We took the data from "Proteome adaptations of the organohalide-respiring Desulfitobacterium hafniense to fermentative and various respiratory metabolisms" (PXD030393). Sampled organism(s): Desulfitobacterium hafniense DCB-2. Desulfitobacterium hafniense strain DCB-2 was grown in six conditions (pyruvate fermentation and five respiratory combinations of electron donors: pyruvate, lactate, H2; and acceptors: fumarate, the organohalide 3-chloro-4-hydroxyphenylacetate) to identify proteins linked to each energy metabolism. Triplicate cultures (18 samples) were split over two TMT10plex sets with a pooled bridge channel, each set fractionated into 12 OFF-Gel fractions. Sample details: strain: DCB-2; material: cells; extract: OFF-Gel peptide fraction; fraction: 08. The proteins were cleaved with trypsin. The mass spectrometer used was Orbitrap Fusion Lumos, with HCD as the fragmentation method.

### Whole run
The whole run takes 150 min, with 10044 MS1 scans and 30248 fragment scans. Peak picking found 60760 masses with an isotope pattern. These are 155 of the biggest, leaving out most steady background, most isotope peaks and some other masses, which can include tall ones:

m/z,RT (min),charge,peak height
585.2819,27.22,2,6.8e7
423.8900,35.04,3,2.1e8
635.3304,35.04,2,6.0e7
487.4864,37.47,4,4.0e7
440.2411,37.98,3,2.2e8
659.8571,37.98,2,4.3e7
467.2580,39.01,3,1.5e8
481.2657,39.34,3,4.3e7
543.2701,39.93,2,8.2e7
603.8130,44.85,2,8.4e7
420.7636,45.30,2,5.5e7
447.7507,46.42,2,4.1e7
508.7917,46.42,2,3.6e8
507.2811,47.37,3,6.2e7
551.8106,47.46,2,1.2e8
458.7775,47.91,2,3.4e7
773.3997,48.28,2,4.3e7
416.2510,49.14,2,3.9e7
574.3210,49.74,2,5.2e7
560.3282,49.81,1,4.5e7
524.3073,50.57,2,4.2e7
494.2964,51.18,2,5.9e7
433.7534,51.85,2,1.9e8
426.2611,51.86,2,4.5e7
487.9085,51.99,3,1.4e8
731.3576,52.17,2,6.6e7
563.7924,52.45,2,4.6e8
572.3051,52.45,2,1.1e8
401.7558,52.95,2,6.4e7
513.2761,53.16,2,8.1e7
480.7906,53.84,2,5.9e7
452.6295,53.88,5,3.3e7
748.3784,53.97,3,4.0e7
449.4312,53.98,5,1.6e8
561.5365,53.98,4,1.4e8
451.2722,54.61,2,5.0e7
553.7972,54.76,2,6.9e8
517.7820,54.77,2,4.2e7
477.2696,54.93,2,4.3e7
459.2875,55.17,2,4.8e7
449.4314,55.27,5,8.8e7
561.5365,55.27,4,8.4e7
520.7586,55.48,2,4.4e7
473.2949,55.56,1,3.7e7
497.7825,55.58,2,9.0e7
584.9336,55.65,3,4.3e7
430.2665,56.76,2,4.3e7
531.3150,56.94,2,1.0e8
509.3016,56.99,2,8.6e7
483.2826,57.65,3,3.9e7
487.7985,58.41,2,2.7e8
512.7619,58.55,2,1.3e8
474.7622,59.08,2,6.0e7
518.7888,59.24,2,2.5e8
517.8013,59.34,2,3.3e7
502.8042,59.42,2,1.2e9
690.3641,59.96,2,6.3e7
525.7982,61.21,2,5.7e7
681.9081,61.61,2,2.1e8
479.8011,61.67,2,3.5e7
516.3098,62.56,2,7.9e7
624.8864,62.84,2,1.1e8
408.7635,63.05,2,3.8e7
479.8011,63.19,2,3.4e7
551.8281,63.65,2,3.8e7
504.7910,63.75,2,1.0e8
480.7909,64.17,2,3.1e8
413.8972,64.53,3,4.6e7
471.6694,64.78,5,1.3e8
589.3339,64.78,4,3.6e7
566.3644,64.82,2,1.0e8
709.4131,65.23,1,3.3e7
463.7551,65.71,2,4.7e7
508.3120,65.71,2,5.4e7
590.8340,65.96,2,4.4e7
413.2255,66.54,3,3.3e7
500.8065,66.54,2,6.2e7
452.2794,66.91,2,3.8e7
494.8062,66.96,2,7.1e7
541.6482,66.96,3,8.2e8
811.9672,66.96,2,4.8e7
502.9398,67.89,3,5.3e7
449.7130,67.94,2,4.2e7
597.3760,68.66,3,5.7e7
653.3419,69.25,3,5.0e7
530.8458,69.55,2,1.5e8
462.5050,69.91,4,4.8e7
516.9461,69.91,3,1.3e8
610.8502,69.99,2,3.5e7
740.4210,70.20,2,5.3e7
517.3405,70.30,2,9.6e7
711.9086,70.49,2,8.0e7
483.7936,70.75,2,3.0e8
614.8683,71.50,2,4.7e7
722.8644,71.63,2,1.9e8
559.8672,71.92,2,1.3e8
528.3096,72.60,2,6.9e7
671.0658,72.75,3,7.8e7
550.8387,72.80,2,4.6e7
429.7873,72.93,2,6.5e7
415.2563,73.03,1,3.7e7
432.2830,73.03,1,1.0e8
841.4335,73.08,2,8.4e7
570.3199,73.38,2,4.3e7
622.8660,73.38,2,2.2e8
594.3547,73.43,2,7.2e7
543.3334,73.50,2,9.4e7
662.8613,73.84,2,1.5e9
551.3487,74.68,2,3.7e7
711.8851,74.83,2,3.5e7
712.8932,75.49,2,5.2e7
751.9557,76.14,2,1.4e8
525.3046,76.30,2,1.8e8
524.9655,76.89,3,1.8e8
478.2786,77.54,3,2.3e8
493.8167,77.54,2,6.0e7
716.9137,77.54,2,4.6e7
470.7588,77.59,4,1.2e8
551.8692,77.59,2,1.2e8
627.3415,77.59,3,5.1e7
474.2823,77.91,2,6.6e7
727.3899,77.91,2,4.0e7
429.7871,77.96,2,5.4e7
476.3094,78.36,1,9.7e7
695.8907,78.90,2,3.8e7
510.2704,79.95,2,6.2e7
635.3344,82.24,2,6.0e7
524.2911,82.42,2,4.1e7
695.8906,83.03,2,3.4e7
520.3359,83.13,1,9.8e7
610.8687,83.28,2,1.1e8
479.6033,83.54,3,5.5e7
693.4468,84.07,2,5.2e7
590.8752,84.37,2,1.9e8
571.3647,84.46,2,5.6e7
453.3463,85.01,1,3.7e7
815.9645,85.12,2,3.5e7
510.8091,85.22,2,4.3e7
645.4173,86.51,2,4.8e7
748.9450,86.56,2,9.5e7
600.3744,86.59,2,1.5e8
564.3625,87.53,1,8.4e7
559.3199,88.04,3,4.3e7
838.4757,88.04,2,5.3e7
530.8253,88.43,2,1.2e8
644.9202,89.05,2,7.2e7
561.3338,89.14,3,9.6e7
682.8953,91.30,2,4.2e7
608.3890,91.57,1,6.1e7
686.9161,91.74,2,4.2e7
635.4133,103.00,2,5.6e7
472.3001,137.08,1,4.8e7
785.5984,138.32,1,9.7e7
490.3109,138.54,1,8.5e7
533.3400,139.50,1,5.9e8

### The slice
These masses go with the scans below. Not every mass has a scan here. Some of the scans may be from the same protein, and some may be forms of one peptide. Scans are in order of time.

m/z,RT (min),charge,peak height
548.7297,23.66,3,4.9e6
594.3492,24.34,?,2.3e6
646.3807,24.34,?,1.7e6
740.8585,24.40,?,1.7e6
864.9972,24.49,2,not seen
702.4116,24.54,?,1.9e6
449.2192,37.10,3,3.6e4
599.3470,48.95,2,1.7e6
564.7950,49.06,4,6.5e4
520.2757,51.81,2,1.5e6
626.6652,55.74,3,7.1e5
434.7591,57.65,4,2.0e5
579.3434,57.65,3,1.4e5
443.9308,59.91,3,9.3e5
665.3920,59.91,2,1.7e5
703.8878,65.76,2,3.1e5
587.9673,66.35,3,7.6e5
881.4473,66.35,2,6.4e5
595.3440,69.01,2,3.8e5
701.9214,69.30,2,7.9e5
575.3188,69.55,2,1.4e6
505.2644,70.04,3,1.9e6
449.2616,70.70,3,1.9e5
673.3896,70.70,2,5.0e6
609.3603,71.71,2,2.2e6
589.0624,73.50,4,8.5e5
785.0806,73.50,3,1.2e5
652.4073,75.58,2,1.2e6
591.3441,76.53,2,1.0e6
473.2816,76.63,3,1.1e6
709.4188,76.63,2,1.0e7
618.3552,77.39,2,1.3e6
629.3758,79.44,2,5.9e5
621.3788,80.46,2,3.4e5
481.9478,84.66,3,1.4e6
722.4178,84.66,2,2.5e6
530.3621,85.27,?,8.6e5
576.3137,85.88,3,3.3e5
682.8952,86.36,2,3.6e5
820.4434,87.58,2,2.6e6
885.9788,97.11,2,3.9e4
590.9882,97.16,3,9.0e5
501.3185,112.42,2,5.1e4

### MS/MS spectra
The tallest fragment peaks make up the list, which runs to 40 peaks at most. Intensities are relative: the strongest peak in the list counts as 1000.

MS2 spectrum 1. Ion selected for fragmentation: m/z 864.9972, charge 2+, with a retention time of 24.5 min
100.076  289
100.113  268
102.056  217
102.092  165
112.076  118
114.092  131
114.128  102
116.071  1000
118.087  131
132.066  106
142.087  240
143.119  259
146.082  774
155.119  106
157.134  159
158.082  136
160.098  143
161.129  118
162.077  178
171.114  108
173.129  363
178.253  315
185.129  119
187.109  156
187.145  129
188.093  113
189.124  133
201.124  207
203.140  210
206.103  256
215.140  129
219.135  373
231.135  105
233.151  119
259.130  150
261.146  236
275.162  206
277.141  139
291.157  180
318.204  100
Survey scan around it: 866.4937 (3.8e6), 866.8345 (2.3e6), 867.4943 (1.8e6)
Peak labels: none made
Possible peptides: unassigned

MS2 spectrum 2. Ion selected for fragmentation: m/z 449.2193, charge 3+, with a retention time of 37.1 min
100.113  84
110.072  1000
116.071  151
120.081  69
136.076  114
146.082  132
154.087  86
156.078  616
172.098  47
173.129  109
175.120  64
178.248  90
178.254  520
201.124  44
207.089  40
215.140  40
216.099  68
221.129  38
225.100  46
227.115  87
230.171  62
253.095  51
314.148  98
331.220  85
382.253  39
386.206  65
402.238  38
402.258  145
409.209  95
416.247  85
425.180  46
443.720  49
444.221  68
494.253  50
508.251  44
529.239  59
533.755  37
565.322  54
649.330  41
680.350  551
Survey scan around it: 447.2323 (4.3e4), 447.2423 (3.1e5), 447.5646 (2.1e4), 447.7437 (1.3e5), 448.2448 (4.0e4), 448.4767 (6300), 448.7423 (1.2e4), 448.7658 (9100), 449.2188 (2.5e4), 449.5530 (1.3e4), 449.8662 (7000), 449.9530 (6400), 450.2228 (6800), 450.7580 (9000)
Peak labels: immonium H (110.072); immonium Y (136.076); y1 (156.078); internal HS-H2O (207.089); internal SQ (216.099); internal HS (225.100); y2 (227.115); cleaved tag (230.171); internal DH (253.095); y3 (314.148); b1 (331.220); b2 (402.258); b5(2+) (409.209); y4-NH3 (425.180); b6-H2O(2+) (443.720); y5 (529.239); b3 (565.322); b4 (680.350)
Possible peptides:
1) (tmt)-TAYDHSQSAH (99%)
From: Tail fiber protein (Dhaf_4815, B8FZ58)

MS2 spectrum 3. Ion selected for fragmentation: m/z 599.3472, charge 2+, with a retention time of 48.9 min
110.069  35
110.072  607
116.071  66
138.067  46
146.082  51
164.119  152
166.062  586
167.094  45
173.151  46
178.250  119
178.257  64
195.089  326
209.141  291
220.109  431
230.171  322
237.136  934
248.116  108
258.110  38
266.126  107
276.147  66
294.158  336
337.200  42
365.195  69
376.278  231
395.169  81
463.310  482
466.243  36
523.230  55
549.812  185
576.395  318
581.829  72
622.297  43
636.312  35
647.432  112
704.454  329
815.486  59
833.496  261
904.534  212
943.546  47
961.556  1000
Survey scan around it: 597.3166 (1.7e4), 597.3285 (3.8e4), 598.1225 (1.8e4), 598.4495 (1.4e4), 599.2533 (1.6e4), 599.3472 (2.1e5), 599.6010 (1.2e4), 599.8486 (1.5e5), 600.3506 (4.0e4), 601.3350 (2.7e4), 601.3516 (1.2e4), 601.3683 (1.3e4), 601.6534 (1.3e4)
Peak labels: immonium H (110.072); internal HG-CO (167.094); internal HG (195.089); a2 (209.141); cleaved tag (230.171); b2 (237.136); internal GAE (258.110); internal HGA (266.126); b3-H2O (276.147); b3 (294.158); a4 (337.200); b4 (365.195); y1 (376.278); internal HGAE (395.169); y2 (463.310); y9(2+) (549.812); y3 (576.395); b7 (622.297); y4 (647.432); y5 (704.454); y6-H2O (815.486); y6 (833.496); y7 (904.534); y8-H2O (943.546); y8 (961.556)
Possible peptides:
1) VHGAEGALSK(tmt) (99%)
From: D-lactate dehydrogenase (Cytochrome) (Dhaf_4382, B8FVI5)

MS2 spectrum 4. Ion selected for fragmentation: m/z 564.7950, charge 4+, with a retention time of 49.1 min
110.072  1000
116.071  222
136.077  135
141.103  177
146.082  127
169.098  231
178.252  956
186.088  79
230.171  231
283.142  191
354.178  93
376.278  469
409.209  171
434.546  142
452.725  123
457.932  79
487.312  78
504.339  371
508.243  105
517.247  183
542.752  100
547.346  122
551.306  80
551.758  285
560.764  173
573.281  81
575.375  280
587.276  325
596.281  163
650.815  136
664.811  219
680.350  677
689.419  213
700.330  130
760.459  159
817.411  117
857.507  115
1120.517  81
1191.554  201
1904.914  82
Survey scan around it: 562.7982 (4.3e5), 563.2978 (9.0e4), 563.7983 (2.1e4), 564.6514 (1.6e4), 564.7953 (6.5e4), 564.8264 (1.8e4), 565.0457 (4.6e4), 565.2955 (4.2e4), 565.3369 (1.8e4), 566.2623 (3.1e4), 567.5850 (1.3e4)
Peak labels: immonium H (110.072); immonium Y (136.077); internal AP-CO (141.103); internal AP (169.098); internal AN (186.088); cleaved tag (230.171); internal PAN (283.142); internal APAN (354.178); y1 (376.278); b5(2+) (409.209); b6(2+) (452.725); y2-NH3 (487.312); y2 (504.339); b7-H2O(2+) (508.243); b7(2+) (517.247); b8-H2O(2+) (551.758); b8(2+) (560.764); y3 (575.375); b9-H2O(2+) (587.276); b9(2+) (596.281); b10(2+) (664.811); b4 (680.350); y4 (689.419); b11(2+) (700.330); y5 (760.459); b5 (817.411); y6 (857.507); b8 (1120.517); b9 (1191.554)
Possible peptides:
1) (tmt)-TAYDHSQ(deam)SAHAPANAQK(tmt) (99%)
From: Tail fiber protein (Dhaf_4815, B8FZ58)

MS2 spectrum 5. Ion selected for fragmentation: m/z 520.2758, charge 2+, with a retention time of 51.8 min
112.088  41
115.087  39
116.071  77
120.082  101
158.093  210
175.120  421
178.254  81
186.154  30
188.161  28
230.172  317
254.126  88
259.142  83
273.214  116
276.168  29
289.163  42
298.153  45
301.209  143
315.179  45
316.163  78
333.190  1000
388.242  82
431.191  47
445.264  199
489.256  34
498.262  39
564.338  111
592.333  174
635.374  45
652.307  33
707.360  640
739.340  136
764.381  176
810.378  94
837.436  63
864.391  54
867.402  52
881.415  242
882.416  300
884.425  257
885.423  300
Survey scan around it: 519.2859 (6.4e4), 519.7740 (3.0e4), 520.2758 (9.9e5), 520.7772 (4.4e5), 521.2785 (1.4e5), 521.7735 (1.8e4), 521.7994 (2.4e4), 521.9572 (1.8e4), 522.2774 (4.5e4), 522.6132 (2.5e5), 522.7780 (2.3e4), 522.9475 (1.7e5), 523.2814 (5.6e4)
Peak labels: immonium R-NH3 (112.088); immonium F (120.082); y1-NH3 (158.093); y1 (175.120); cleaved tag (230.172); y2-NH3 (259.142); a1 (273.214); y2 (276.168); b1 (301.209); y3-H2O (315.179); y3-NH3 (316.163); y3 (333.190); b2 (388.242); y4-NH3 (431.191); b3 (445.264); a4 (564.338); b4 (592.333); y6 (652.307); b5 (707.360); y7 (739.340); b6 (764.381)
Possible peptides:
1) (tmt)-ASGFDGTR (99%)
From: Swt1-like HEPN domain-containing protein (Dhaf_0639, B8FV58)

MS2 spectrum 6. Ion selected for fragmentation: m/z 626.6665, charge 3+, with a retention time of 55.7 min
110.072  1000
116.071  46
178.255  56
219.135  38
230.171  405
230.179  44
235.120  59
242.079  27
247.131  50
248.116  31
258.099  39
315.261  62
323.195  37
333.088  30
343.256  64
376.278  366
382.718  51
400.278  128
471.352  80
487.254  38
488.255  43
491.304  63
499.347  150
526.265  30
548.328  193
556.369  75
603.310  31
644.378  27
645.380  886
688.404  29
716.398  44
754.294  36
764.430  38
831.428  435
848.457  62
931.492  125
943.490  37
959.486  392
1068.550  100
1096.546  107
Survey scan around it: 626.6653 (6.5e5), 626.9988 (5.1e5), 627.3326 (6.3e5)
Peak labels: immonium H (110.072); cleaved tag (230.171); internal HP (235.120); a1 (315.261); y4(2+) (323.195); internal GC(cam)D (333.088); b1 (343.256); y1 (376.278); y5-H2O(2+) (382.718); b2 (400.278); a3 (471.352); y2 (491.304); b3 (499.347); y3 (548.328); b4 (556.369); y4 (645.380); a5 (688.404); b5 (716.398); y5-H2O (764.430); b6 (831.428); a7 (931.492); b7 (959.486); a8 (1068.550); b8 (1096.546)
Possible peptides:
1) (tmt)-LGVGC(cam)DQHHPGDK(tmt) (99%)
From: histidine kinase (Dhaf_1339, B8G277)

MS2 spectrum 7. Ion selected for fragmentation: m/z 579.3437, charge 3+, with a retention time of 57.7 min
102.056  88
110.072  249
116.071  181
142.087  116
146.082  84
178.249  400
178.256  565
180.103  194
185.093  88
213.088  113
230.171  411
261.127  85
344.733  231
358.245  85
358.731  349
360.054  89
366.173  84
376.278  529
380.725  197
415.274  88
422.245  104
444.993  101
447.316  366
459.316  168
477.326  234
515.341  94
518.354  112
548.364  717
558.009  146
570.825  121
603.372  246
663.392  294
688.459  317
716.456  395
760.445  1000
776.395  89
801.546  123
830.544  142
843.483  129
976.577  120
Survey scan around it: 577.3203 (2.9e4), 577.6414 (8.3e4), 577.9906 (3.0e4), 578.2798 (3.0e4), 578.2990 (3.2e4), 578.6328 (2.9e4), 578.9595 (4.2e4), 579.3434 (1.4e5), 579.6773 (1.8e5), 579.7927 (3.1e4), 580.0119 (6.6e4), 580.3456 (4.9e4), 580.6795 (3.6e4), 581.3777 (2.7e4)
Peak labels: internal PD-CO (185.093); internal PD (213.088); cleaved tag (230.171); internal IM(ox) (261.127); b5(2+) (358.731); y1 (376.278); y5(2+) (380.725); b6(2+) (415.274); y2 (447.316); b2 (459.316); a3 (518.354); y3 (548.364); precursor-CH4SO(3+) (558.009); b4 (603.372); y4 (663.392); a5 (688.459); b5 (716.456); y5 (760.445); y6-CH4SO (843.483); b7 (976.577)
Possible peptides:
1) TK(tmt)SGIIM(ox)PDTAK(tmt) (99%)
From: Co-chaperonin GroES (groES, B8FNT6)

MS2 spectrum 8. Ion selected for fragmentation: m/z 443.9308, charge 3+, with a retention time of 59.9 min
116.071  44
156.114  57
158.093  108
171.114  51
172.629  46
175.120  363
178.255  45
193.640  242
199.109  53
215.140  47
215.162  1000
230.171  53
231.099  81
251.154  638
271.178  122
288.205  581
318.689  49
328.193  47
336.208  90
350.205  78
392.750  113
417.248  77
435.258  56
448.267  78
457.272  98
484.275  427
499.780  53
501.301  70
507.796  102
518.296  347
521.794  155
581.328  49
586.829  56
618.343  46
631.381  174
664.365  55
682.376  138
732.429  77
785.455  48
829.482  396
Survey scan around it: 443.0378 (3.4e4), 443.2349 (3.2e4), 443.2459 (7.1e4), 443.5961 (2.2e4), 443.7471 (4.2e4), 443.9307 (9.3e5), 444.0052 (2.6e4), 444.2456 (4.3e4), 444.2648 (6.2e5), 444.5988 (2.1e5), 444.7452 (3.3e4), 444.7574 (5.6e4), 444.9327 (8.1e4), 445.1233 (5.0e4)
Peak labels: y1-NH3 (158.093); internal PT-CO (171.114); y1 (175.120); b1(2+) (193.640); internal PT (199.109); internal TI (215.140); cleaved tag (230.171); internal TE (231.099); b2(2+) (251.154); y2-NH3 (271.178); y2 (288.205); b4(2+) (350.205); y3 (417.248); b6-H2O(2+) (448.267); b6(2+) (457.272); b2-NH3 (484.275); b2 (501.301); y4 (518.296); b7(2+) (521.794); b3-NH3 (581.328); y5 (631.381); b4-NH3 (682.376); y6 (732.429); y7 (829.482)
Possible peptides:
1) (tmt)-RDPTITEIR (99%)
From: Phosphoribosylformylglycinamidine synthase (Dhaf_1471, B8FNZ8)

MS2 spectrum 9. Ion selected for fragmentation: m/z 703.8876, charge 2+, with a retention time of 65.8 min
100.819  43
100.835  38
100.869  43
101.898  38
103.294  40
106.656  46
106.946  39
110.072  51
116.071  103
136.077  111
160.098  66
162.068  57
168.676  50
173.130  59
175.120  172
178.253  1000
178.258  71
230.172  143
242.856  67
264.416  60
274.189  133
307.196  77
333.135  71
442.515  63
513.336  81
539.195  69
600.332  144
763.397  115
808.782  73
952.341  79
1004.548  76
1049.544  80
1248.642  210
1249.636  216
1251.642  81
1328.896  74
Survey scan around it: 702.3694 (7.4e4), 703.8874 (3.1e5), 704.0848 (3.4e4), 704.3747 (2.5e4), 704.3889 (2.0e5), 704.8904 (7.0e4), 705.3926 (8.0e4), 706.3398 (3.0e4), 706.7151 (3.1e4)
Peak labels: immonium Y (136.077); y1 (175.120); cleaved tag (230.172); y2 (274.189); b3 (600.332); b4 (763.397); b6 (1004.548); y8 (1049.544)
Possible peptides:
1) (tmt)-QNQYLQEVR (99%)
From: Uncharacterized protein (Dhaf_3212, B8G1H9)

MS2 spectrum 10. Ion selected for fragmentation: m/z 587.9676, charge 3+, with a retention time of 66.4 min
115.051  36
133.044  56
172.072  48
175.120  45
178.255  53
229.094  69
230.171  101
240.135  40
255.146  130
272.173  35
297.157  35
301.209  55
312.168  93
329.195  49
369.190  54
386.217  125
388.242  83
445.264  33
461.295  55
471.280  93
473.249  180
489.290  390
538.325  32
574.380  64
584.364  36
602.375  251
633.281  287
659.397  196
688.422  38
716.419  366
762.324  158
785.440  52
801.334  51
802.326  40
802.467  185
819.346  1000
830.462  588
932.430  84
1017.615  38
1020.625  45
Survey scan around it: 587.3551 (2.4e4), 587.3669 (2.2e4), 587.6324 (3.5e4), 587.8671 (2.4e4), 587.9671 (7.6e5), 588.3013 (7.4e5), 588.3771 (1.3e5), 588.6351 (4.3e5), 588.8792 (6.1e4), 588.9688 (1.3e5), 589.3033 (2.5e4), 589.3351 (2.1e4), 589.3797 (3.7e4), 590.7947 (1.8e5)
Peak labels: internal GG (115.051); immonium C(cam) (133.044); internal GN (172.072); y1 (175.120); internal GGN (229.094); cleaved tag (230.171); y2-NH3 (255.146); y2 (272.173); b1 (301.209); y3-NH3 (312.168); y3 (329.195); y4-NH3 (369.190); y4 (386.217); b2 (388.242); a3 (461.295); b3-H2O (471.280); y5 (473.249); b3 (489.290); a4 (574.380); b4-H2O (584.364); b4 (602.375); y6 (633.281); b5 (659.397); a6 (688.422); b6 (716.419); y7 (762.324); y8-H2O (801.334); y8-NH3 (802.326); a7 (802.467); y8 (819.346); b7 (830.462); y9 (932.430)
Possible peptides:
1) (tmt)-ASTLGGNIGEC(cam)SGGPR (99%)
From: D-lactate dehydrogenase (Cytochrome) (Dhaf_4382, B8FVI5)

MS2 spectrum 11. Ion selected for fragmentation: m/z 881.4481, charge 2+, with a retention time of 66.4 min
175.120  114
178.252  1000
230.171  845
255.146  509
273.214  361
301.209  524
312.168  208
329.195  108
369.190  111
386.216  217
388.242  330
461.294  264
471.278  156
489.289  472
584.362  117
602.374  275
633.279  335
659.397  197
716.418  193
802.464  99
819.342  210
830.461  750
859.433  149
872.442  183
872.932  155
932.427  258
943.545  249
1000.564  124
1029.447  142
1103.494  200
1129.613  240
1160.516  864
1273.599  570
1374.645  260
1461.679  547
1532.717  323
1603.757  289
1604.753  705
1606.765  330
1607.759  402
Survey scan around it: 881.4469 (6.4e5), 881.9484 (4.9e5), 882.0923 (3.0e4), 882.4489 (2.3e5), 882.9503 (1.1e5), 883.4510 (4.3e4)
The same neutral mass as scan 10, at another charge and at about the same time. The peaks in common include scan 10's b6, b7, y1, y3, y4, y6, y8 and y9.
Peak labels: y1 (175.120); cleaved tag (230.171); y2-NH3 (255.146); a1 (273.214); b1 (301.209); y3-NH3 (312.168); y3 (329.195); y4-NH3 (369.190); y4 (386.216); b2 (388.242); a3 (461.294); b3-H2O (471.278); b3 (489.289); b4-H2O (584.362); b4 (602.374); y6 (633.279); b5 (659.397); b6 (716.418); a7 (802.464); y8 (819.342); b7 (830.461); precursor-H2O(2+) (872.442); precursor-NH3(2+) (872.932); y9 (932.427); b8 (943.545); b9 (1000.564); y10-NH3 (1029.447); y11 (1103.494); b10 (1129.613); y12 (1160.516); y13 (1273.599); y14 (1374.645); y15 (1461.679)
Possible peptides:
1) (tmt)-ASTLGGNIGEC(cam)SGGPR (99%)
From: D-lactate dehydrogenase (Cytochrome) (Dhaf_4382, B8FVI5)

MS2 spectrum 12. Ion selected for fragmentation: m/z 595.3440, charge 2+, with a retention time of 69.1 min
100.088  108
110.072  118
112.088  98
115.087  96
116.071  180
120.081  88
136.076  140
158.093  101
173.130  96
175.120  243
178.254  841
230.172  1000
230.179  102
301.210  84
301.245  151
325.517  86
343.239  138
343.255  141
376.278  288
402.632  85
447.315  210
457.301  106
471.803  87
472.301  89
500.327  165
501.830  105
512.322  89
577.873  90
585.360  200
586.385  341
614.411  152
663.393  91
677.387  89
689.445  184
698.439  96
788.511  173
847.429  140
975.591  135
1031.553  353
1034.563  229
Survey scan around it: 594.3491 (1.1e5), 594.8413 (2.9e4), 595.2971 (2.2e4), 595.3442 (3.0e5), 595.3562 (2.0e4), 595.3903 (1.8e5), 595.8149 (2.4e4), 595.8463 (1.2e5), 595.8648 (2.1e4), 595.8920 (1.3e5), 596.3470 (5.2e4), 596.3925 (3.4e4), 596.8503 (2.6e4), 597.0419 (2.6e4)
Peak labels: immonium R-NH3 (112.088); y1-NH3 (158.093); y1 (175.120); cleaved tag (230.172); b1 (343.255); b2 (457.301); b3 (585.360); b4 (698.439); y7 (847.429)
Possible peptides:
1) (tmt)-LNQLTSER (75%)
From: Capsule synthesis protein CapA domain-containing protein (Dhaf_0820, B8FWZ7), if the peptide is right

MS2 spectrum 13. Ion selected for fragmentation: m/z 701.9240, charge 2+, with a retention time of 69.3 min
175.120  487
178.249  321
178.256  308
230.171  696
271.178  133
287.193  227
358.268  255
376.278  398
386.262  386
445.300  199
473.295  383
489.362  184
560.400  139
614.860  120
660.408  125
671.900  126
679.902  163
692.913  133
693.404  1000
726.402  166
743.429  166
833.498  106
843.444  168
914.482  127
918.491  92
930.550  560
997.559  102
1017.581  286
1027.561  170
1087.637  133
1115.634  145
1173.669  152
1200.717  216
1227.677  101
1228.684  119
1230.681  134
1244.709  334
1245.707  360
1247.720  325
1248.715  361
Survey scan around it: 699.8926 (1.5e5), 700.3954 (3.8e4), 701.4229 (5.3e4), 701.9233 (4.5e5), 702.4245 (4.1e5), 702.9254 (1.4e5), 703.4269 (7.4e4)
Peak labels: cleaved tag (230.171); b1 (287.193); a2 (358.268); y1 (376.278); b2 (386.262); a3 (445.300); b3 (473.295); y2 (489.362); y3 (560.400); precursor-H2O(2+) (692.913); precursor-NH3(2+) (693.404); y6 (833.498); b7 (843.444); b8 (914.482); y7 (930.550); y8 (1017.581); b9 (1027.561)
Possible peptides:
1) (tmt)-GVSPGSEALK(tmt) (99%)
From: Swt1-like HEPN domain-containing protein (Dhaf_0639, B8FV58)

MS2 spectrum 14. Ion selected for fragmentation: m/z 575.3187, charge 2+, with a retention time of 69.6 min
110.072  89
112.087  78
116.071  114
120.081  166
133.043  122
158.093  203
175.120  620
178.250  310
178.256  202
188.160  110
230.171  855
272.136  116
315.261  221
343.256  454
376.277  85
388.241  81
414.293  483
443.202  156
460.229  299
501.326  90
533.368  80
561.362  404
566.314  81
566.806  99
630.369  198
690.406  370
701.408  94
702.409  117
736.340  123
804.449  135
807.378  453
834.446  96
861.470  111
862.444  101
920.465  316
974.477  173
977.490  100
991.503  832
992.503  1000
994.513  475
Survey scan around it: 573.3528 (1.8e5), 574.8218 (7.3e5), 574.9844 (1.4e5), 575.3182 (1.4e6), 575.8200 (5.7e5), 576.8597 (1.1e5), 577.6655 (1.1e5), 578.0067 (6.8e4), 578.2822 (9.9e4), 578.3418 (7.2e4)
Peak labels: immonium R-NH3 (112.087); immonium F (120.081); y1-NH3 (158.093); y1 (175.120); cleaved tag (230.171); y2-NH3 (272.136); a1 (315.261); b1 (343.256); b2 (414.293); y4-NH3 (443.202); y4 (460.229); a3 (533.368); b3 (561.362); precursor-H2O(2+) (566.314); precursor-NH3(2+) (566.806); b4 (690.406); y6 (736.340); b5 (804.449); y7 (807.378); b6 (861.470)
Possible peptides:
1) (tmt)-LAFENGNR (99%)
From: Hydrolase, TatD family (Dhaf_0068, B8FY32)

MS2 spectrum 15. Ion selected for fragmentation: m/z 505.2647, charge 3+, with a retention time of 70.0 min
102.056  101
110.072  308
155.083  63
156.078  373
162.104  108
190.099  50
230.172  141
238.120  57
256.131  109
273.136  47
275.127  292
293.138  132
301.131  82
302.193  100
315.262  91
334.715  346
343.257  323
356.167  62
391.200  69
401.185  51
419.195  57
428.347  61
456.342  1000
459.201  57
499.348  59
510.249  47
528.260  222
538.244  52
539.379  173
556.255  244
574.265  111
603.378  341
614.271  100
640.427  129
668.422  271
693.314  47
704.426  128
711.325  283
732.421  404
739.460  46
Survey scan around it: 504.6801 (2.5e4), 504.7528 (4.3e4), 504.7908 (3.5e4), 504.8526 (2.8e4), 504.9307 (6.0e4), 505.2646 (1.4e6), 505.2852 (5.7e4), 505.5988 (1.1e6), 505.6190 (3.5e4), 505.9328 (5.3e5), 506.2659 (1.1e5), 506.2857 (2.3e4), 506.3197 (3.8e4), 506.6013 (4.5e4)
Peak labels: immonium E (102.056); immonium H (110.072); internal PG (155.083); y1 (156.078); cleaved tag (230.172); internal PGT-H2O (238.120); internal PGT (256.131); internal YH-CO (273.136); y2-H2O (275.127); y2 (293.138); internal YH (301.131); a1 (315.262); b1 (343.257); y6(2+) (356.167); internal PGTY (419.195); a2 (428.347); b2 (456.342); internal GTYH (459.201); b3-CH4SO (539.379); internal PGTYH (556.255); b3 (603.378); y5 (614.271); b4-CH4SO (668.422); y6-H2O (693.314); a4 (704.426); y6 (711.325); b4 (732.421); b5-CH4SO (739.460)
Possible peptides:
1) (tmt)-LLM(ox)EAPGTYHH (99%)
From: Metal dependent phosphohydrolase (Dhaf_4279, B8FUL4)

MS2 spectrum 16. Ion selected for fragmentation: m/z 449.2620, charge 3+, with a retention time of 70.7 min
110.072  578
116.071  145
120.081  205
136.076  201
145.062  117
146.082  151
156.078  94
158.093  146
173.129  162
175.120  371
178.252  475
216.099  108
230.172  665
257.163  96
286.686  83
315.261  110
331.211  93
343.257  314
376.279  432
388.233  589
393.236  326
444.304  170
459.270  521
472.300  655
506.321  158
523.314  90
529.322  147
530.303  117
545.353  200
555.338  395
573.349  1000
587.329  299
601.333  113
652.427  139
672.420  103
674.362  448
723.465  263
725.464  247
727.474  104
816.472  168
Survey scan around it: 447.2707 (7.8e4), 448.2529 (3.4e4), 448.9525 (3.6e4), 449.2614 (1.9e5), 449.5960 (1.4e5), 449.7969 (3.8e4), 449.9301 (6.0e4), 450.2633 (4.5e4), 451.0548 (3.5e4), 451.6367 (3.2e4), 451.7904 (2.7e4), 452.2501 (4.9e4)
Peak labels: internal SG (145.062); y1-NH3 (158.093); y1 (175.120); internal SGA (216.099); cleaved tag (230.172); y2-NH3 (257.163); a1 (315.261); y3 (331.211); b1 (343.257); y4 (388.233); a2 (444.304); y5 (459.270); b2 (472.300); y6 (530.303); a3 (545.353); b3-H2O (555.338); b3 (573.349); y7 (587.329); b4 (672.420); y8 (674.362); b6 (816.472)
Possible peptides:
1) (tmt)-LETVSGAAGGVR (99%)
From: Purine operon repressor, PurR (Dhaf_0089, B8FY53)

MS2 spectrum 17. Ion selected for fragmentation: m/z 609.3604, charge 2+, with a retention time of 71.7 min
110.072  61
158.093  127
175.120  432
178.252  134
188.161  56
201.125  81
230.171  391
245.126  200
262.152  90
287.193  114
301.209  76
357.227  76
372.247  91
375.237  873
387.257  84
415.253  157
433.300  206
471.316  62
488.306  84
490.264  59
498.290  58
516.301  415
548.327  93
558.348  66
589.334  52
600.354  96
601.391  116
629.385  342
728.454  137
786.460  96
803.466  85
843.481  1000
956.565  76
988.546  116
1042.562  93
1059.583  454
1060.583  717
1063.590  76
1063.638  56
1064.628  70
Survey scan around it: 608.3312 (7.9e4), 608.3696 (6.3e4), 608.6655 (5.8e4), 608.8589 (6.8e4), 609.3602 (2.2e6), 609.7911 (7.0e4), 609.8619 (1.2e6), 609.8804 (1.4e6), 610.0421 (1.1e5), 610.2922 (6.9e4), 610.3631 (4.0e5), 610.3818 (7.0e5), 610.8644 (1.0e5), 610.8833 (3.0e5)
Peak labels: y1-NH3 (158.093); y1 (175.120); internal IS (201.125); cleaved tag (230.171); y2-NH3 (245.126); y2 (262.152); b1 (287.193); y3-H2O (357.227); y3 (375.237); a2 (387.257); b2 (415.253); a3 (488.306); y4 (490.264); b3-H2O (498.290); b3 (516.301); y5 (589.334); precursor-H2O(2+) (600.354); a4 (601.391); b4 (629.385); b5 (728.454); y7 (803.466); b6 (843.481); b7 (956.565)
Possible peptides:
1) (tmt)-GQTIVDISR (99%)
From: Phosphoribosylformylglycinamidine synthase (Dhaf_1471, B8FNZ8)

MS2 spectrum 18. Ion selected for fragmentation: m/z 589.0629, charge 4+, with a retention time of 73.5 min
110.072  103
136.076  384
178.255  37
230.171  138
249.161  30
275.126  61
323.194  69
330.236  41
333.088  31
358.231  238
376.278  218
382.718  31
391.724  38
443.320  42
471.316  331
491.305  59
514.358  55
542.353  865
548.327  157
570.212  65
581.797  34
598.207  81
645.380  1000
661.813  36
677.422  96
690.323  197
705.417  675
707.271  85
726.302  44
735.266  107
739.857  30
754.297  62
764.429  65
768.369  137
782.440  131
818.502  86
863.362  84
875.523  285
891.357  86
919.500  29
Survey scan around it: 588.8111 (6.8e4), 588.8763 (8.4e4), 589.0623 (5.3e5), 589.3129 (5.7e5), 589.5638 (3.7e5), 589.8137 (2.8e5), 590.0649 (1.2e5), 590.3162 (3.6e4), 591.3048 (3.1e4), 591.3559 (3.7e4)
Relative to scan 6, this peptide measures about 475.24 Da heavier. Shared peaks include that scan's y1, y2, y3, y4 and y4(2+). Shifted by that mass: scan 6's b1 to 818.502 (b5 here), b2 to 875.523 (b6 here).
Peak labels: immonium H (110.072); immonium Y (136.076); cleaved tag (230.171); internal HH (275.126); y4(2+) (323.194); a1 (330.236); internal GC(cam)D (333.088); b1 (358.231); y1 (376.278); y5-H2O(2+) (382.718); y5(2+) (391.724); a2 (443.320); b2 (471.316); y2 (491.305); a3 (514.358); b3 (542.353); y3 (548.327); y8(2+) (581.797); y4 (645.380); y9(2+) (661.813); a4 (677.422); y10(2+) (690.323); b4 (705.417); y11(2+) (739.857); y5-H2O (764.429); y12(2+) (768.369); y5 (782.440); b5 (818.502); b6 (875.523); y6 (919.500)
Possible peptides:
1) (tmt)-QLAYLGVGC(cam)DQHHPGDK(tmt) (99%)
From: histidine kinase (Dhaf_1339, B8G277)

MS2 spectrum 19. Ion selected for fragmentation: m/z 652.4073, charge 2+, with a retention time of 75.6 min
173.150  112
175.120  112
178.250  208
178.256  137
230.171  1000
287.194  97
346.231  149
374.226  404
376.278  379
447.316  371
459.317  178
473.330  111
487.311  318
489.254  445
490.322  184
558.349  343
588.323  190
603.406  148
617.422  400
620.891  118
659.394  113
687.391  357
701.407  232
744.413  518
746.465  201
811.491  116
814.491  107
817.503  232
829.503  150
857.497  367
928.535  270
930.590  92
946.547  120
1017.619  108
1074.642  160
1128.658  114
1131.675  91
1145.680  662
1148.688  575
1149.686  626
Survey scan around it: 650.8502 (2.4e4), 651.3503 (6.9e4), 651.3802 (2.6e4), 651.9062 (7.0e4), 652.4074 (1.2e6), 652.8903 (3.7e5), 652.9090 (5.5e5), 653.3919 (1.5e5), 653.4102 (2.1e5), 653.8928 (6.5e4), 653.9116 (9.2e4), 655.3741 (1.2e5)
Peak labels: cleaved tag (230.171); b1 (287.194); a2 (346.231); b2 (374.226); y1 (376.278); y2 (447.316); a3 (459.317); b3 (487.311); b4 (558.349); y4 (617.422); a5 (659.394); b5 (687.391); b6 (744.413); y5 (746.465); y6 (817.503); a7 (829.503); b7 (857.497); b8 (928.535); y7 (930.590); y8 (1017.619)
Possible peptides:
1) (tmt)-GSLAEGIAK(tmt) (99%)
From: CRISPR-associated protein, CT1132 family (Dhaf_3938, B8FSG4)

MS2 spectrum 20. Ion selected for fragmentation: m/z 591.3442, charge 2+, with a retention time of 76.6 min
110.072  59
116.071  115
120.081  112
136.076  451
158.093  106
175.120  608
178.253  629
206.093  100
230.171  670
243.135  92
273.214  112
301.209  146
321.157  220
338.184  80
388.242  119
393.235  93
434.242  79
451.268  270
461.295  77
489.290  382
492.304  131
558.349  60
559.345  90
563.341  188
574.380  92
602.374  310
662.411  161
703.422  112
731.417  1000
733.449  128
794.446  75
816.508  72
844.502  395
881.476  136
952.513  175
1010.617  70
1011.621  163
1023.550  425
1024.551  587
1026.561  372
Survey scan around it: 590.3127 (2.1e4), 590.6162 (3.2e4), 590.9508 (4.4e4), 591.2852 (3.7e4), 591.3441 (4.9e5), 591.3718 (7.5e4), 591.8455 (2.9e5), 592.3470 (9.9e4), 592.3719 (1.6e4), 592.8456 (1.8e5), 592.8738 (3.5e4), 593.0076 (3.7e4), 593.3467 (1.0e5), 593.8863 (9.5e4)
Peak labels: immonium Y (136.076); y1-NH3 (158.093); y1 (175.120); cleaved tag (230.171); internal LE (243.135); a1 (273.214); b1 (301.209); y2-NH3 (321.157); y2 (338.184); b2 (388.242); y3-NH3 (434.242); y3 (451.268); a3 (461.295); b3 (489.290); a4 (574.380); b4 (602.374); a5 (703.422); b5 (731.417); y6 (794.446); a6 (816.508); b6 (844.502); y7 (881.476)
Possible peptides:
1) (tmt)-ASTLELYR (99%)
From: Binding-protein-dependent transport systems inner membrane component (Dhaf_2658, B8FW72)

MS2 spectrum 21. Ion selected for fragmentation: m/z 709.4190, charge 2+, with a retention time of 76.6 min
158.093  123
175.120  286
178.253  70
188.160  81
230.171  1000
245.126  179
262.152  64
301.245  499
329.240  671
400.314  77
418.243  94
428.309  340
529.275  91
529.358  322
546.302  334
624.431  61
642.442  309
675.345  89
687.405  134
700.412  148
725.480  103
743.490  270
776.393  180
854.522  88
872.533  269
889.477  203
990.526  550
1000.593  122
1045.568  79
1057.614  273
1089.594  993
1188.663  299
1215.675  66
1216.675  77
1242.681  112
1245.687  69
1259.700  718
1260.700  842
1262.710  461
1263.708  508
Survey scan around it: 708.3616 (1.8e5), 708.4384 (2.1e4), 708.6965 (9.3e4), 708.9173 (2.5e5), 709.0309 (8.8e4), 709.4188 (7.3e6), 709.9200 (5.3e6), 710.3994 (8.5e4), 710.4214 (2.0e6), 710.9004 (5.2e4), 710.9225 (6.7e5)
Peak labels: y1-NH3 (158.093); y1 (175.120); cleaved tag (230.171); y2-NH3 (245.126); y2 (262.152); a1 (301.245); b1 (329.240); a2 (400.314); y4 (418.243); b2 (428.309); y5-NH3 (529.275); b3 (529.358); y5 (546.302); b4-H2O (624.431); b4 (642.442); y6 (675.345); precursor-H2O(2+) (700.412); b5-H2O (725.480); b5 (743.490); y7 (776.393); b6-H2O (854.522); b6 (872.533); y8 (889.477); y9 (990.526); b7 (1000.593); b8 (1057.614); y10 (1089.594)
Possible peptides:
1) (tmt)-VVTLTEQGVSR (99%)
From: Protein translocase subunit SecA (secA, Q24MT3)

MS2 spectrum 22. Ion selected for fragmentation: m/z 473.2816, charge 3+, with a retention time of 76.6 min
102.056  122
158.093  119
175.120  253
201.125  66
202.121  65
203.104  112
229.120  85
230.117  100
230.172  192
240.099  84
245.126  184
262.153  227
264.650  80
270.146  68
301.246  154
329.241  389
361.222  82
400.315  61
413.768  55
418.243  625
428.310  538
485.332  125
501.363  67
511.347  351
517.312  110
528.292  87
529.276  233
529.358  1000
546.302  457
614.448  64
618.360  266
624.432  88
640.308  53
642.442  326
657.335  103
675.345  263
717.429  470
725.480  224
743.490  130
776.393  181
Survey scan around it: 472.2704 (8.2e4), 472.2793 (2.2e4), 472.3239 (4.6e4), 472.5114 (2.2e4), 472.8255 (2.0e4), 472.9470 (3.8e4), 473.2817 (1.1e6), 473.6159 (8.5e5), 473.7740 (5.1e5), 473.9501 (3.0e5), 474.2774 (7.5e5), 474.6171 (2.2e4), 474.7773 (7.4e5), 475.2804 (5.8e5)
Same neutral mass as scan 21, at another charge and at about the same time. Shared peaks include that scan's b4, b5, y1, y2, y4, y5, y6 and y7.
Peak labels: immonium E (102.056); y1-NH3 (158.093); y1 (175.120); internal VT (201.125); cleaved tag (230.172); y2-NH3 (245.126); y2 (262.153); y5-H2O(2+) (264.650); a1 (301.246); b1 (329.241); y3 (361.222); a2 (400.315); y4 (418.243); b2 (428.310); a3 (501.363); b3-H2O (511.347); y5-H2O (528.292); y5-NH3 (529.276); b3 (529.358); y5 (546.302); a4 (614.448); b4-H2O (624.432); b4 (642.442); y6-H2O (657.335); y6 (675.345); b5-H2O (725.480); b5 (743.490); y7 (776.393)
Possible peptides:
1) (tmt)-VVTLTEQGVSR (99%)
From: Protein translocase subunit SecA (secA, Q24MT3)

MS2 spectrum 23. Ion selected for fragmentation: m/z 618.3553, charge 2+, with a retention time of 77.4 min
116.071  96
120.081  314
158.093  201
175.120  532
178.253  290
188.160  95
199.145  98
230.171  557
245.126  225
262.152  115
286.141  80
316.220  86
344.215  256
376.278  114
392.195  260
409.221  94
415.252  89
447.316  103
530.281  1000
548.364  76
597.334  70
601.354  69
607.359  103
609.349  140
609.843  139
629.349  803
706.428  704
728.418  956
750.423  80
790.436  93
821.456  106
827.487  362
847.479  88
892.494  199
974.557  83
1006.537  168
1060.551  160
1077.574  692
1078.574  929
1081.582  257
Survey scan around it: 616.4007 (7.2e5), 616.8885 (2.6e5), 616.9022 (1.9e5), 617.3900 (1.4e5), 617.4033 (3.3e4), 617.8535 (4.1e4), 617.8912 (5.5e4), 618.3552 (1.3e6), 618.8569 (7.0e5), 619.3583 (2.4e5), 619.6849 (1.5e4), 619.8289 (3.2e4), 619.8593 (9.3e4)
Peak labels: immonium F (120.081); y1-NH3 (158.093); y1 (175.120); internal VV (199.145); cleaved tag (230.171); y2-NH3 (245.126); y2 (262.152); internal ADV (286.141); a1 (316.220); b1 (344.215); y3-NH3 (392.195); y3 (409.221); b2 (415.252); b3 (530.281); a4 (601.354); y5 (607.359); precursor-H2O(2+) (609.349); precursor-NH3(2+) (609.843); b4 (629.349); y6 (706.428); b5 (728.418); y7 (821.456); b6 (827.487); y8 (892.494); b7 (974.557)
Possible peptides:
1) (tmt)-NADVVVFSR (99%)
From: Cobalamin synthesis protein P47K (Dhaf_0046, B8FY10)

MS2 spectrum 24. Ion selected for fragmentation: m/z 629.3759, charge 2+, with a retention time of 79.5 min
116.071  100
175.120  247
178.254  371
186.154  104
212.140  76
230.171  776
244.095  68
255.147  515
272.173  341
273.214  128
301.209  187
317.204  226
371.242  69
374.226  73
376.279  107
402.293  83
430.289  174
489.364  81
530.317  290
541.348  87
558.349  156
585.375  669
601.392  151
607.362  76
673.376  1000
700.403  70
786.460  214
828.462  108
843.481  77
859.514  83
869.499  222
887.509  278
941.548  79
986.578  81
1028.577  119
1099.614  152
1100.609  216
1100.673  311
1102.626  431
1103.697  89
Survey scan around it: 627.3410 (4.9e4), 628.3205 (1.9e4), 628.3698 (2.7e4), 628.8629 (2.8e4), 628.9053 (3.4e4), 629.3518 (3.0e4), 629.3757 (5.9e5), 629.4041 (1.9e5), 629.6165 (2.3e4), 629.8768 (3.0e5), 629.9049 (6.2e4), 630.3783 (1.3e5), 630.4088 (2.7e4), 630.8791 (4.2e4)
Peak labels: y1 (175.120); cleaved tag (230.171); internal QD (244.095); y2-NH3 (255.147); y2 (272.173); b1 (317.204); y3 (371.242); a2 (402.293); b2 (430.289); b3 (558.349); y5 (585.375); b4 (673.376); y6 (700.403); b5 (786.460); y7 (828.462); a6 (859.514); b6-H2O (869.499); b6 (887.509); y8 (941.548); b7 (986.578)
Possible peptides:
1) (tmt)-SIQDITVPR (99%)
From: D-lactate dehydrogenase (Cytochrome) (Dhaf_4382, B8FVI5)

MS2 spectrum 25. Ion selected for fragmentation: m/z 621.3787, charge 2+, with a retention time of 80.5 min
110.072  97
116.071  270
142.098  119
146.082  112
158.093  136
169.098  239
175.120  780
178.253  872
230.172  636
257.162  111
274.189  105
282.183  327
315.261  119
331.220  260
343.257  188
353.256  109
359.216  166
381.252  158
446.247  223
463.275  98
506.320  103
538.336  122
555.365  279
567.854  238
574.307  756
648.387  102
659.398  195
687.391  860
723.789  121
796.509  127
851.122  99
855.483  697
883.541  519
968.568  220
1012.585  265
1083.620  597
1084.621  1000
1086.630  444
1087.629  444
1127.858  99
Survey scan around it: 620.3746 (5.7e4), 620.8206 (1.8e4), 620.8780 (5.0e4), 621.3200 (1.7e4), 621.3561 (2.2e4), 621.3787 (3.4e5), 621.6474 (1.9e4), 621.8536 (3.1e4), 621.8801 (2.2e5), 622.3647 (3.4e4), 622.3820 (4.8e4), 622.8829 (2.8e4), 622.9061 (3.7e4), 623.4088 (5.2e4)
Peak labels: y1-NH3 (158.093); internal PA (169.098); y1 (175.120); cleaved tag (230.172); y2-NH3 (257.162); y2 (274.189); internal LPA (282.183); a1 (331.220); b1 (359.216); internal PALV (381.252); b2 (446.247); y5-NH3 (538.336); y5 (555.365); b3 (574.307); a4 (659.398); b4 (687.391); y7 (796.509); b6 (855.483); y8 (883.541); b7 (968.568)
Possible peptides:
1) (tmt)-ESQLPALVR (99%)
From: Molybdopterin oxidoreductase (Dhaf_4573, B8FWS6)

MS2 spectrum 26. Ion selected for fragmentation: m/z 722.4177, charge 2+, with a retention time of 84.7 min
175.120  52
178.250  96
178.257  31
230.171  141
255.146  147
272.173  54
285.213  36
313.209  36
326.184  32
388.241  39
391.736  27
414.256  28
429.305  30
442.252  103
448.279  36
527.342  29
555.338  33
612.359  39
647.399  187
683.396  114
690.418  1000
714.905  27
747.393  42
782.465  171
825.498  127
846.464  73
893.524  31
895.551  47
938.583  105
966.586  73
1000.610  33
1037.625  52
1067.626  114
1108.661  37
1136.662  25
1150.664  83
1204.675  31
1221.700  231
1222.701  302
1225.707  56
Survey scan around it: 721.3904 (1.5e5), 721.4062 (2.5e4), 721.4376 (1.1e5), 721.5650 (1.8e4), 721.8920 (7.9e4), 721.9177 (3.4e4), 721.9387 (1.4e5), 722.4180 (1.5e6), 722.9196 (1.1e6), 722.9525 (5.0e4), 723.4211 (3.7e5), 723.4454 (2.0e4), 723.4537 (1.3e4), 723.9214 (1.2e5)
Peak labels: y1 (175.120); cleaved tag (230.171); y2-NH3 (255.146); y2 (272.173); y3-NH3 (326.184); b2-CH4SO (442.252); b3-CH4SO (555.338); b4-CH4SO (612.359); b5-CH4SO (683.396); precursor-CH4SO(2+) (690.418); b5 (747.393); b6-CH4SO (782.465); y9 (825.498); b6 (846.464); b7-CH4SO (895.551); y10 (938.583); b8-CH4SO (966.586); b9-CH4SO (1037.625); y11 (1067.626); b10-CH4SO (1108.661)
Possible peptides:
1) (tmt)-M(ox)EIGAVIAAAPR (99%)
From: Phosphoribosylformylglycinamidine synthase (Dhaf_1471, B8FNZ8)

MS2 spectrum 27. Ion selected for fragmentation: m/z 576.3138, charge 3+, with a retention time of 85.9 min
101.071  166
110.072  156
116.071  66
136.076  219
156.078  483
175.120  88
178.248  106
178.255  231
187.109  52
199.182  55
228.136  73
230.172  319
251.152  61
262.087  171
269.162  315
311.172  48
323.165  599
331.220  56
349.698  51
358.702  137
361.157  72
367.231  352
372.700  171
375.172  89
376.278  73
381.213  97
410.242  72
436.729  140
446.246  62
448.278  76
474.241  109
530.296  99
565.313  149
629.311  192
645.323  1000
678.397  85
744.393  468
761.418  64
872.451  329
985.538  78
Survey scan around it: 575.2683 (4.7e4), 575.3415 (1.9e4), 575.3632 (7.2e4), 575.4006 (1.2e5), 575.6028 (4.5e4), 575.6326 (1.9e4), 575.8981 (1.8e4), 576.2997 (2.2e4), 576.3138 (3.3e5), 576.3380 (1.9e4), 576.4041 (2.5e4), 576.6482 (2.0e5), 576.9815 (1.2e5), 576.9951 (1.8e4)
Peak labels: immonium Q (101.071); immonium H (110.072); immonium Y (136.076); y1 (156.078); internal VQ (228.136); cleaved tag (230.172); y2-H2O (251.152); internal GGM(ox) (262.087); y2 (269.162); b3(2+) (323.165); internal GGM(ox)V (361.157); b1 (367.231); b4(2+) (372.700); internal IGGM(ox) (375.172); b5(2+) (436.729); b2 (530.296); y6-CH4SO (565.313); y6 (629.311); b3 (645.323); y7-CH4SO (678.397); b4 (744.393); b5 (872.451); b6 (985.538)
Possible peptides:
1) (tmt)-HYDVQLIGGM(ox)VLH (99%)
From: Protein translocase subunit SecA (secA, Q24MT3)

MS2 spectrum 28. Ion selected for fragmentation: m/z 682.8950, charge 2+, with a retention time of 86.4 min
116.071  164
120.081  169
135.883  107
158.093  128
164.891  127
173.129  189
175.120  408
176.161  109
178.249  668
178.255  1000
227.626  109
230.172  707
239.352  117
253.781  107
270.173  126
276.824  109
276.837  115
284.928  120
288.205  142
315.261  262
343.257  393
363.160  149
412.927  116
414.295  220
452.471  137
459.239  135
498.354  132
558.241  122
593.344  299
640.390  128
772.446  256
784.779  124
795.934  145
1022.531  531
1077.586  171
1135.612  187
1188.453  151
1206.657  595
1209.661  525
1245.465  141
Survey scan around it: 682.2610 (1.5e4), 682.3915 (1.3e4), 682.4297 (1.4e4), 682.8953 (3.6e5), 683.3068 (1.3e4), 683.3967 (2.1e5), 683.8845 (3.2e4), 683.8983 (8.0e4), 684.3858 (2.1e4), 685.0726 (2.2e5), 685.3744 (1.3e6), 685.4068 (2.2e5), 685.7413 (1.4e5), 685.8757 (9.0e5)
Peak labels: immonium F (120.081); y1-NH3 (158.093); y1 (175.120); cleaved tag (230.172); y2 (288.205); a1 (315.261); b1 (343.257); b2 (414.295); y5 (593.344); b5 (772.446); y9 (1022.531); b8 (1077.586)
Possible peptides:
1) (tmt)-LAQTEFASLR (98%)
From: Signal transduction histidine kinase regulating citrate/malate metabolism (Dhaf_2424, B8FU38)

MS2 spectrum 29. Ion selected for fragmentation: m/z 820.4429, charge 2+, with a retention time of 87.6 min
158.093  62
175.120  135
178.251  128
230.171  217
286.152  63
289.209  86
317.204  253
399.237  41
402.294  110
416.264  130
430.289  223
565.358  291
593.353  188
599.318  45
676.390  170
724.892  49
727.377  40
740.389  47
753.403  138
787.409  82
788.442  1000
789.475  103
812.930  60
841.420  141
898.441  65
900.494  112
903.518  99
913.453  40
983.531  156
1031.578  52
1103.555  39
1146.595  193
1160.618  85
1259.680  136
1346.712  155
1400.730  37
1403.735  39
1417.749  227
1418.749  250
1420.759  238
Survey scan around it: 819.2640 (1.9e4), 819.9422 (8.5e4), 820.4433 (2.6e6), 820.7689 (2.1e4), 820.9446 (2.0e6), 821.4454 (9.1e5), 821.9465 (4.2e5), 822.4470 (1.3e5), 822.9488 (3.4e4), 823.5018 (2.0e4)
Peak labels: y1-NH3 (158.093); y1 (175.120); cleaved tag (230.171); y3-NH3 (286.152); a1 (289.209); b1 (317.204); y4-NH3 (399.237); a2 (402.294); y4 (416.264); b2 (430.289); a3 (565.358); b3 (593.353); b4-CH4SO (676.390); b4 (740.389); y7 (787.409); precursor-CH4SO(2+) (788.442); b5-CH4SO (789.475); y8 (900.494); b6-CH4SO (903.518); y9-CH4SO (983.531); b7-CH4SO (1031.578); y10-CH4SO (1146.595); b8-CH4SO (1160.618); y11-CH4SO (1259.680)
Possible peptides:
1) (tmt)-SLYM(ox)LNQELGAR (99%)
From: Ferritin (Dhaf_2260, B8FST0)

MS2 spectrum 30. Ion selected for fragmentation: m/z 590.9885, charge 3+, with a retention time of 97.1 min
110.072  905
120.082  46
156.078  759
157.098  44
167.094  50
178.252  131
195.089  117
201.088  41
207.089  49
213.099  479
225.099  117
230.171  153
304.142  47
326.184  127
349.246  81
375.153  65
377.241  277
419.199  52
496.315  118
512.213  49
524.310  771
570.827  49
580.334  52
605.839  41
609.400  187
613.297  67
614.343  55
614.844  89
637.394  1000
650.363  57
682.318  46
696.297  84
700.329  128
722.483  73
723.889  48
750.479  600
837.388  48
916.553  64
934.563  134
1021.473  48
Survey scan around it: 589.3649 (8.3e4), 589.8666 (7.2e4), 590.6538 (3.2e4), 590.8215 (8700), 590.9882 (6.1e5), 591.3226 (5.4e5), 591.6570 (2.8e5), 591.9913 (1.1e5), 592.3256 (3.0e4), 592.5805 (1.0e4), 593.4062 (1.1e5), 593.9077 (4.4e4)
Peak labels: immonium H (110.072); immonium F (120.082); y1 (156.078); y2-H2O (195.089); internal AE (201.088); internal SH-H2O (207.089); y2 (213.099); internal SH (225.099); cleaved tag (230.171); y3 (326.184); a1 (349.246); internal SSAE (375.153); b1 (377.241); y8(2+) (419.199); a2 (496.315); b2 (524.310); b8-H2O(2+) (570.827); a3 (609.400); y6 (613.297); b9-H2O(2+) (614.343); b3 (637.394); y7-H2O (682.318); y7 (700.329); a4 (722.483); b4 (750.479); y8 (837.388); b6-H2O (916.553); b6 (934.563); y10 (1021.473)
Possible peptides:
1) (tmt)-FFLIPSHSSAEIGH (99%)
From: Nicotinate-nucleotide--dimethylbenzimidazole phosphoribosyltransferase (cobT, B8G2F3)

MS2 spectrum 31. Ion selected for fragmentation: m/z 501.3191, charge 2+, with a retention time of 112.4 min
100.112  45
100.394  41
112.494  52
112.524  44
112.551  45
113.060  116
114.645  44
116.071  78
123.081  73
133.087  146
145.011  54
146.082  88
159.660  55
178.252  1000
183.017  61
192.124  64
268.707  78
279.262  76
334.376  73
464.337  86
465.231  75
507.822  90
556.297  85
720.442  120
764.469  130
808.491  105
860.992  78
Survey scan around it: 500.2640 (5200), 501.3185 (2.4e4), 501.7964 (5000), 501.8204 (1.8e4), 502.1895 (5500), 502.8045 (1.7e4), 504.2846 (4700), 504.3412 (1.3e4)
Peak labels: none made
Possible peptides: no peptide assigned

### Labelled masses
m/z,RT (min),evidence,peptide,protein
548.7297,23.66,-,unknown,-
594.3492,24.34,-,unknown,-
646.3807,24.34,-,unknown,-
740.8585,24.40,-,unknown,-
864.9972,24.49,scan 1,unknown,-
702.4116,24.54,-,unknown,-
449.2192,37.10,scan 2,(tmt)-TAYDHSQSAH,Tail fiber protein (B8FZ58)
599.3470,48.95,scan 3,VHGAEGALSK(tmt),D-lactate dehydrogenase (Cytochrome) (B8FVI5)
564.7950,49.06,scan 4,(tmt)-TAYDHSQ(deam)SAHAPANAQK(tmt),Tail fiber protein (B8FZ58)
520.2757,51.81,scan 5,(tmt)-ASGFDGTR,Swt1-like HEPN domain-containing protein (B8FV58)
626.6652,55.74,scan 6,(tmt)-LGVGC(cam)DQHHPGDK(tmt),histidine kinase (B8G277)
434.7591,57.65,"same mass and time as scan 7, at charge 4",TK(tmt)SGIIM(ox)PDTAK(tmt),groES
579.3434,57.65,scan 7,TK(tmt)SGIIM(ox)PDTAK(tmt),groES
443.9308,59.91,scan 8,(tmt)-RDPTITEIR,Phosphoribosylformylglycinamidine synthase (B8FNZ8)
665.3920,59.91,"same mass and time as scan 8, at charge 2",(tmt)-RDPTITEIR,Phosphoribosylformylglycinamidine synthase (B8FNZ8)
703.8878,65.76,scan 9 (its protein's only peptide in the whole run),(tmt)-QNQYLQEVR,Uncharacterized protein (B8G1H9) (rests on one peptide)
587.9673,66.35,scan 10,(tmt)-ASTLGGNIGEC(cam)SGGPR,D-lactate dehydrogenase (Cytochrome) (B8FVI5)
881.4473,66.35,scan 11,(tmt)-ASTLGGNIGEC(cam)SGGPR,D-lactate dehydrogenase (Cytochrome) (B8FVI5)
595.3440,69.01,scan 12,(tmt)-LNQLTSER (uncertain),"Capsule synthesis protein CapA domain-containing protein (B8FWZ7), if the peptide is right"
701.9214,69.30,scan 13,(tmt)-GVSPGSEALK(tmt),Swt1-like HEPN domain-containing protein (B8FV58)
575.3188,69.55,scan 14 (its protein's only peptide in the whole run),(tmt)-LAFENGNR,"Hydrolase, TatD family (B8FY32) (rests on one peptide)"
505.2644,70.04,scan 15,(tmt)-LLM(ox)EAPGTYHH,Metal dependent phosphohydrolase (B8FUL4)
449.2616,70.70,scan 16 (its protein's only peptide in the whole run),(tmt)-LETVSGAAGGVR,"Purine operon repressor, PurR (B8FY53) (rests on one peptide)"
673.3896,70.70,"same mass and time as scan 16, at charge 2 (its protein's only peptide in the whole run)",(tmt)-LETVSGAAGGVR,"Purine operon repressor, PurR (B8FY53) (rests on one peptide)"
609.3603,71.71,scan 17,(tmt)-GQTIVDISR,Phosphoribosylformylglycinamidine synthase (B8FNZ8)
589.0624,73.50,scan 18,(tmt)-QLAYLGVGC(cam)DQHHPGDK(tmt),histidine kinase (B8G277)
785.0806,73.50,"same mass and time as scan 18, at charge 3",(tmt)-QLAYLGVGC(cam)DQHHPGDK(tmt),histidine kinase (B8G277)
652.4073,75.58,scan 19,(tmt)-GSLAEGIAK(tmt),"CRISPR-associated protein, CT1132 family (B8FSG4)"
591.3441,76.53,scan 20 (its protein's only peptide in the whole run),(tmt)-ASTLELYR,Binding-protein-dependent transport systems inner membrane component (B8FW72) (rests on one peptide)
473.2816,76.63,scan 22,(tmt)-VVTLTEQGVSR,secA
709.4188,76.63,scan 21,(tmt)-VVTLTEQGVSR,secA
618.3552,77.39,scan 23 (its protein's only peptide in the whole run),(tmt)-NADVVVFSR,Cobalamin synthesis protein P47K (B8FY10) (rests on one peptide)
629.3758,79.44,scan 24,(tmt)-SIQDITVPR,D-lactate dehydrogenase (Cytochrome) (B8FVI5)
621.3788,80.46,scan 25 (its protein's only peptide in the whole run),(tmt)-ESQLPALVR,Molybdopterin oxidoreductase (B8FWS6) (rests on one peptide)
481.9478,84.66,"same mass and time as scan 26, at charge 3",(tmt)-M(ox)EIGAVIAAAPR,Phosphoribosylformylglycinamidine synthase (B8FNZ8)
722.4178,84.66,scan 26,(tmt)-M(ox)EIGAVIAAAPR,Phosphoribosylformylglycinamidine synthase (B8FNZ8)
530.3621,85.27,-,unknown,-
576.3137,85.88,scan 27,(tmt)-HYDVQLIGGM(ox)VLH,secA
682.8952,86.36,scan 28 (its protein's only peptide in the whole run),(tmt)-LAQTEFASLR,Signal transduction histidine kinase regulating citrate/malate metabolism (B8FU38) (rests on one peptide)
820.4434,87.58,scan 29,(tmt)-SLYM(ox)LNQELGAR,Ferritin (B8FST0)
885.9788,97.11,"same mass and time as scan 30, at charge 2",(tmt)-FFLIPSHSSAEIGH,cobT
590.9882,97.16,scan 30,(tmt)-FFLIPSHSSAEIGH,cobT
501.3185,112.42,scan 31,unknown,-

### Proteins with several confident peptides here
- Scans 2 and 4: 2 peptides of Tail fiber protein (Dhaf_4815, B8FZ58). These scans cover residues 148-164 of its 252 residues.
- Scans 3, 10, 11 and 24: 3 peptides of D-lactate dehydrogenase (Cytochrome) (Dhaf_4382, B8FVI5). These scans cover residues 137-152, 337-345 and 394-403 of its 459 residues.
- Scans 5 and 13: 2 peptides of Swt1-like HEPN domain-containing protein (Dhaf_0639, B8FV58). These scans cover residues 363-372 and 964-971 of its 1137 residues.
- Scans 6 and 18: 2 peptides of histidine kinase (Dhaf_1339, B8G277). These scans cover residues 103-119 of its 426 residues.
- Scans 8, 17 and 26: 3 peptides of Phosphoribosylformylglycinamidine synthase (Dhaf_1471, B8FNZ8). These scans cover residues 211-219, 425-436 and 599-607 of its 1284 residues.
- Scans 21, 22 and 27: 2 peptides of Protein translocase subunit SecA (secA, Q24MT3). These scans cover residues 80-92 and 257-267 of its 834 residues.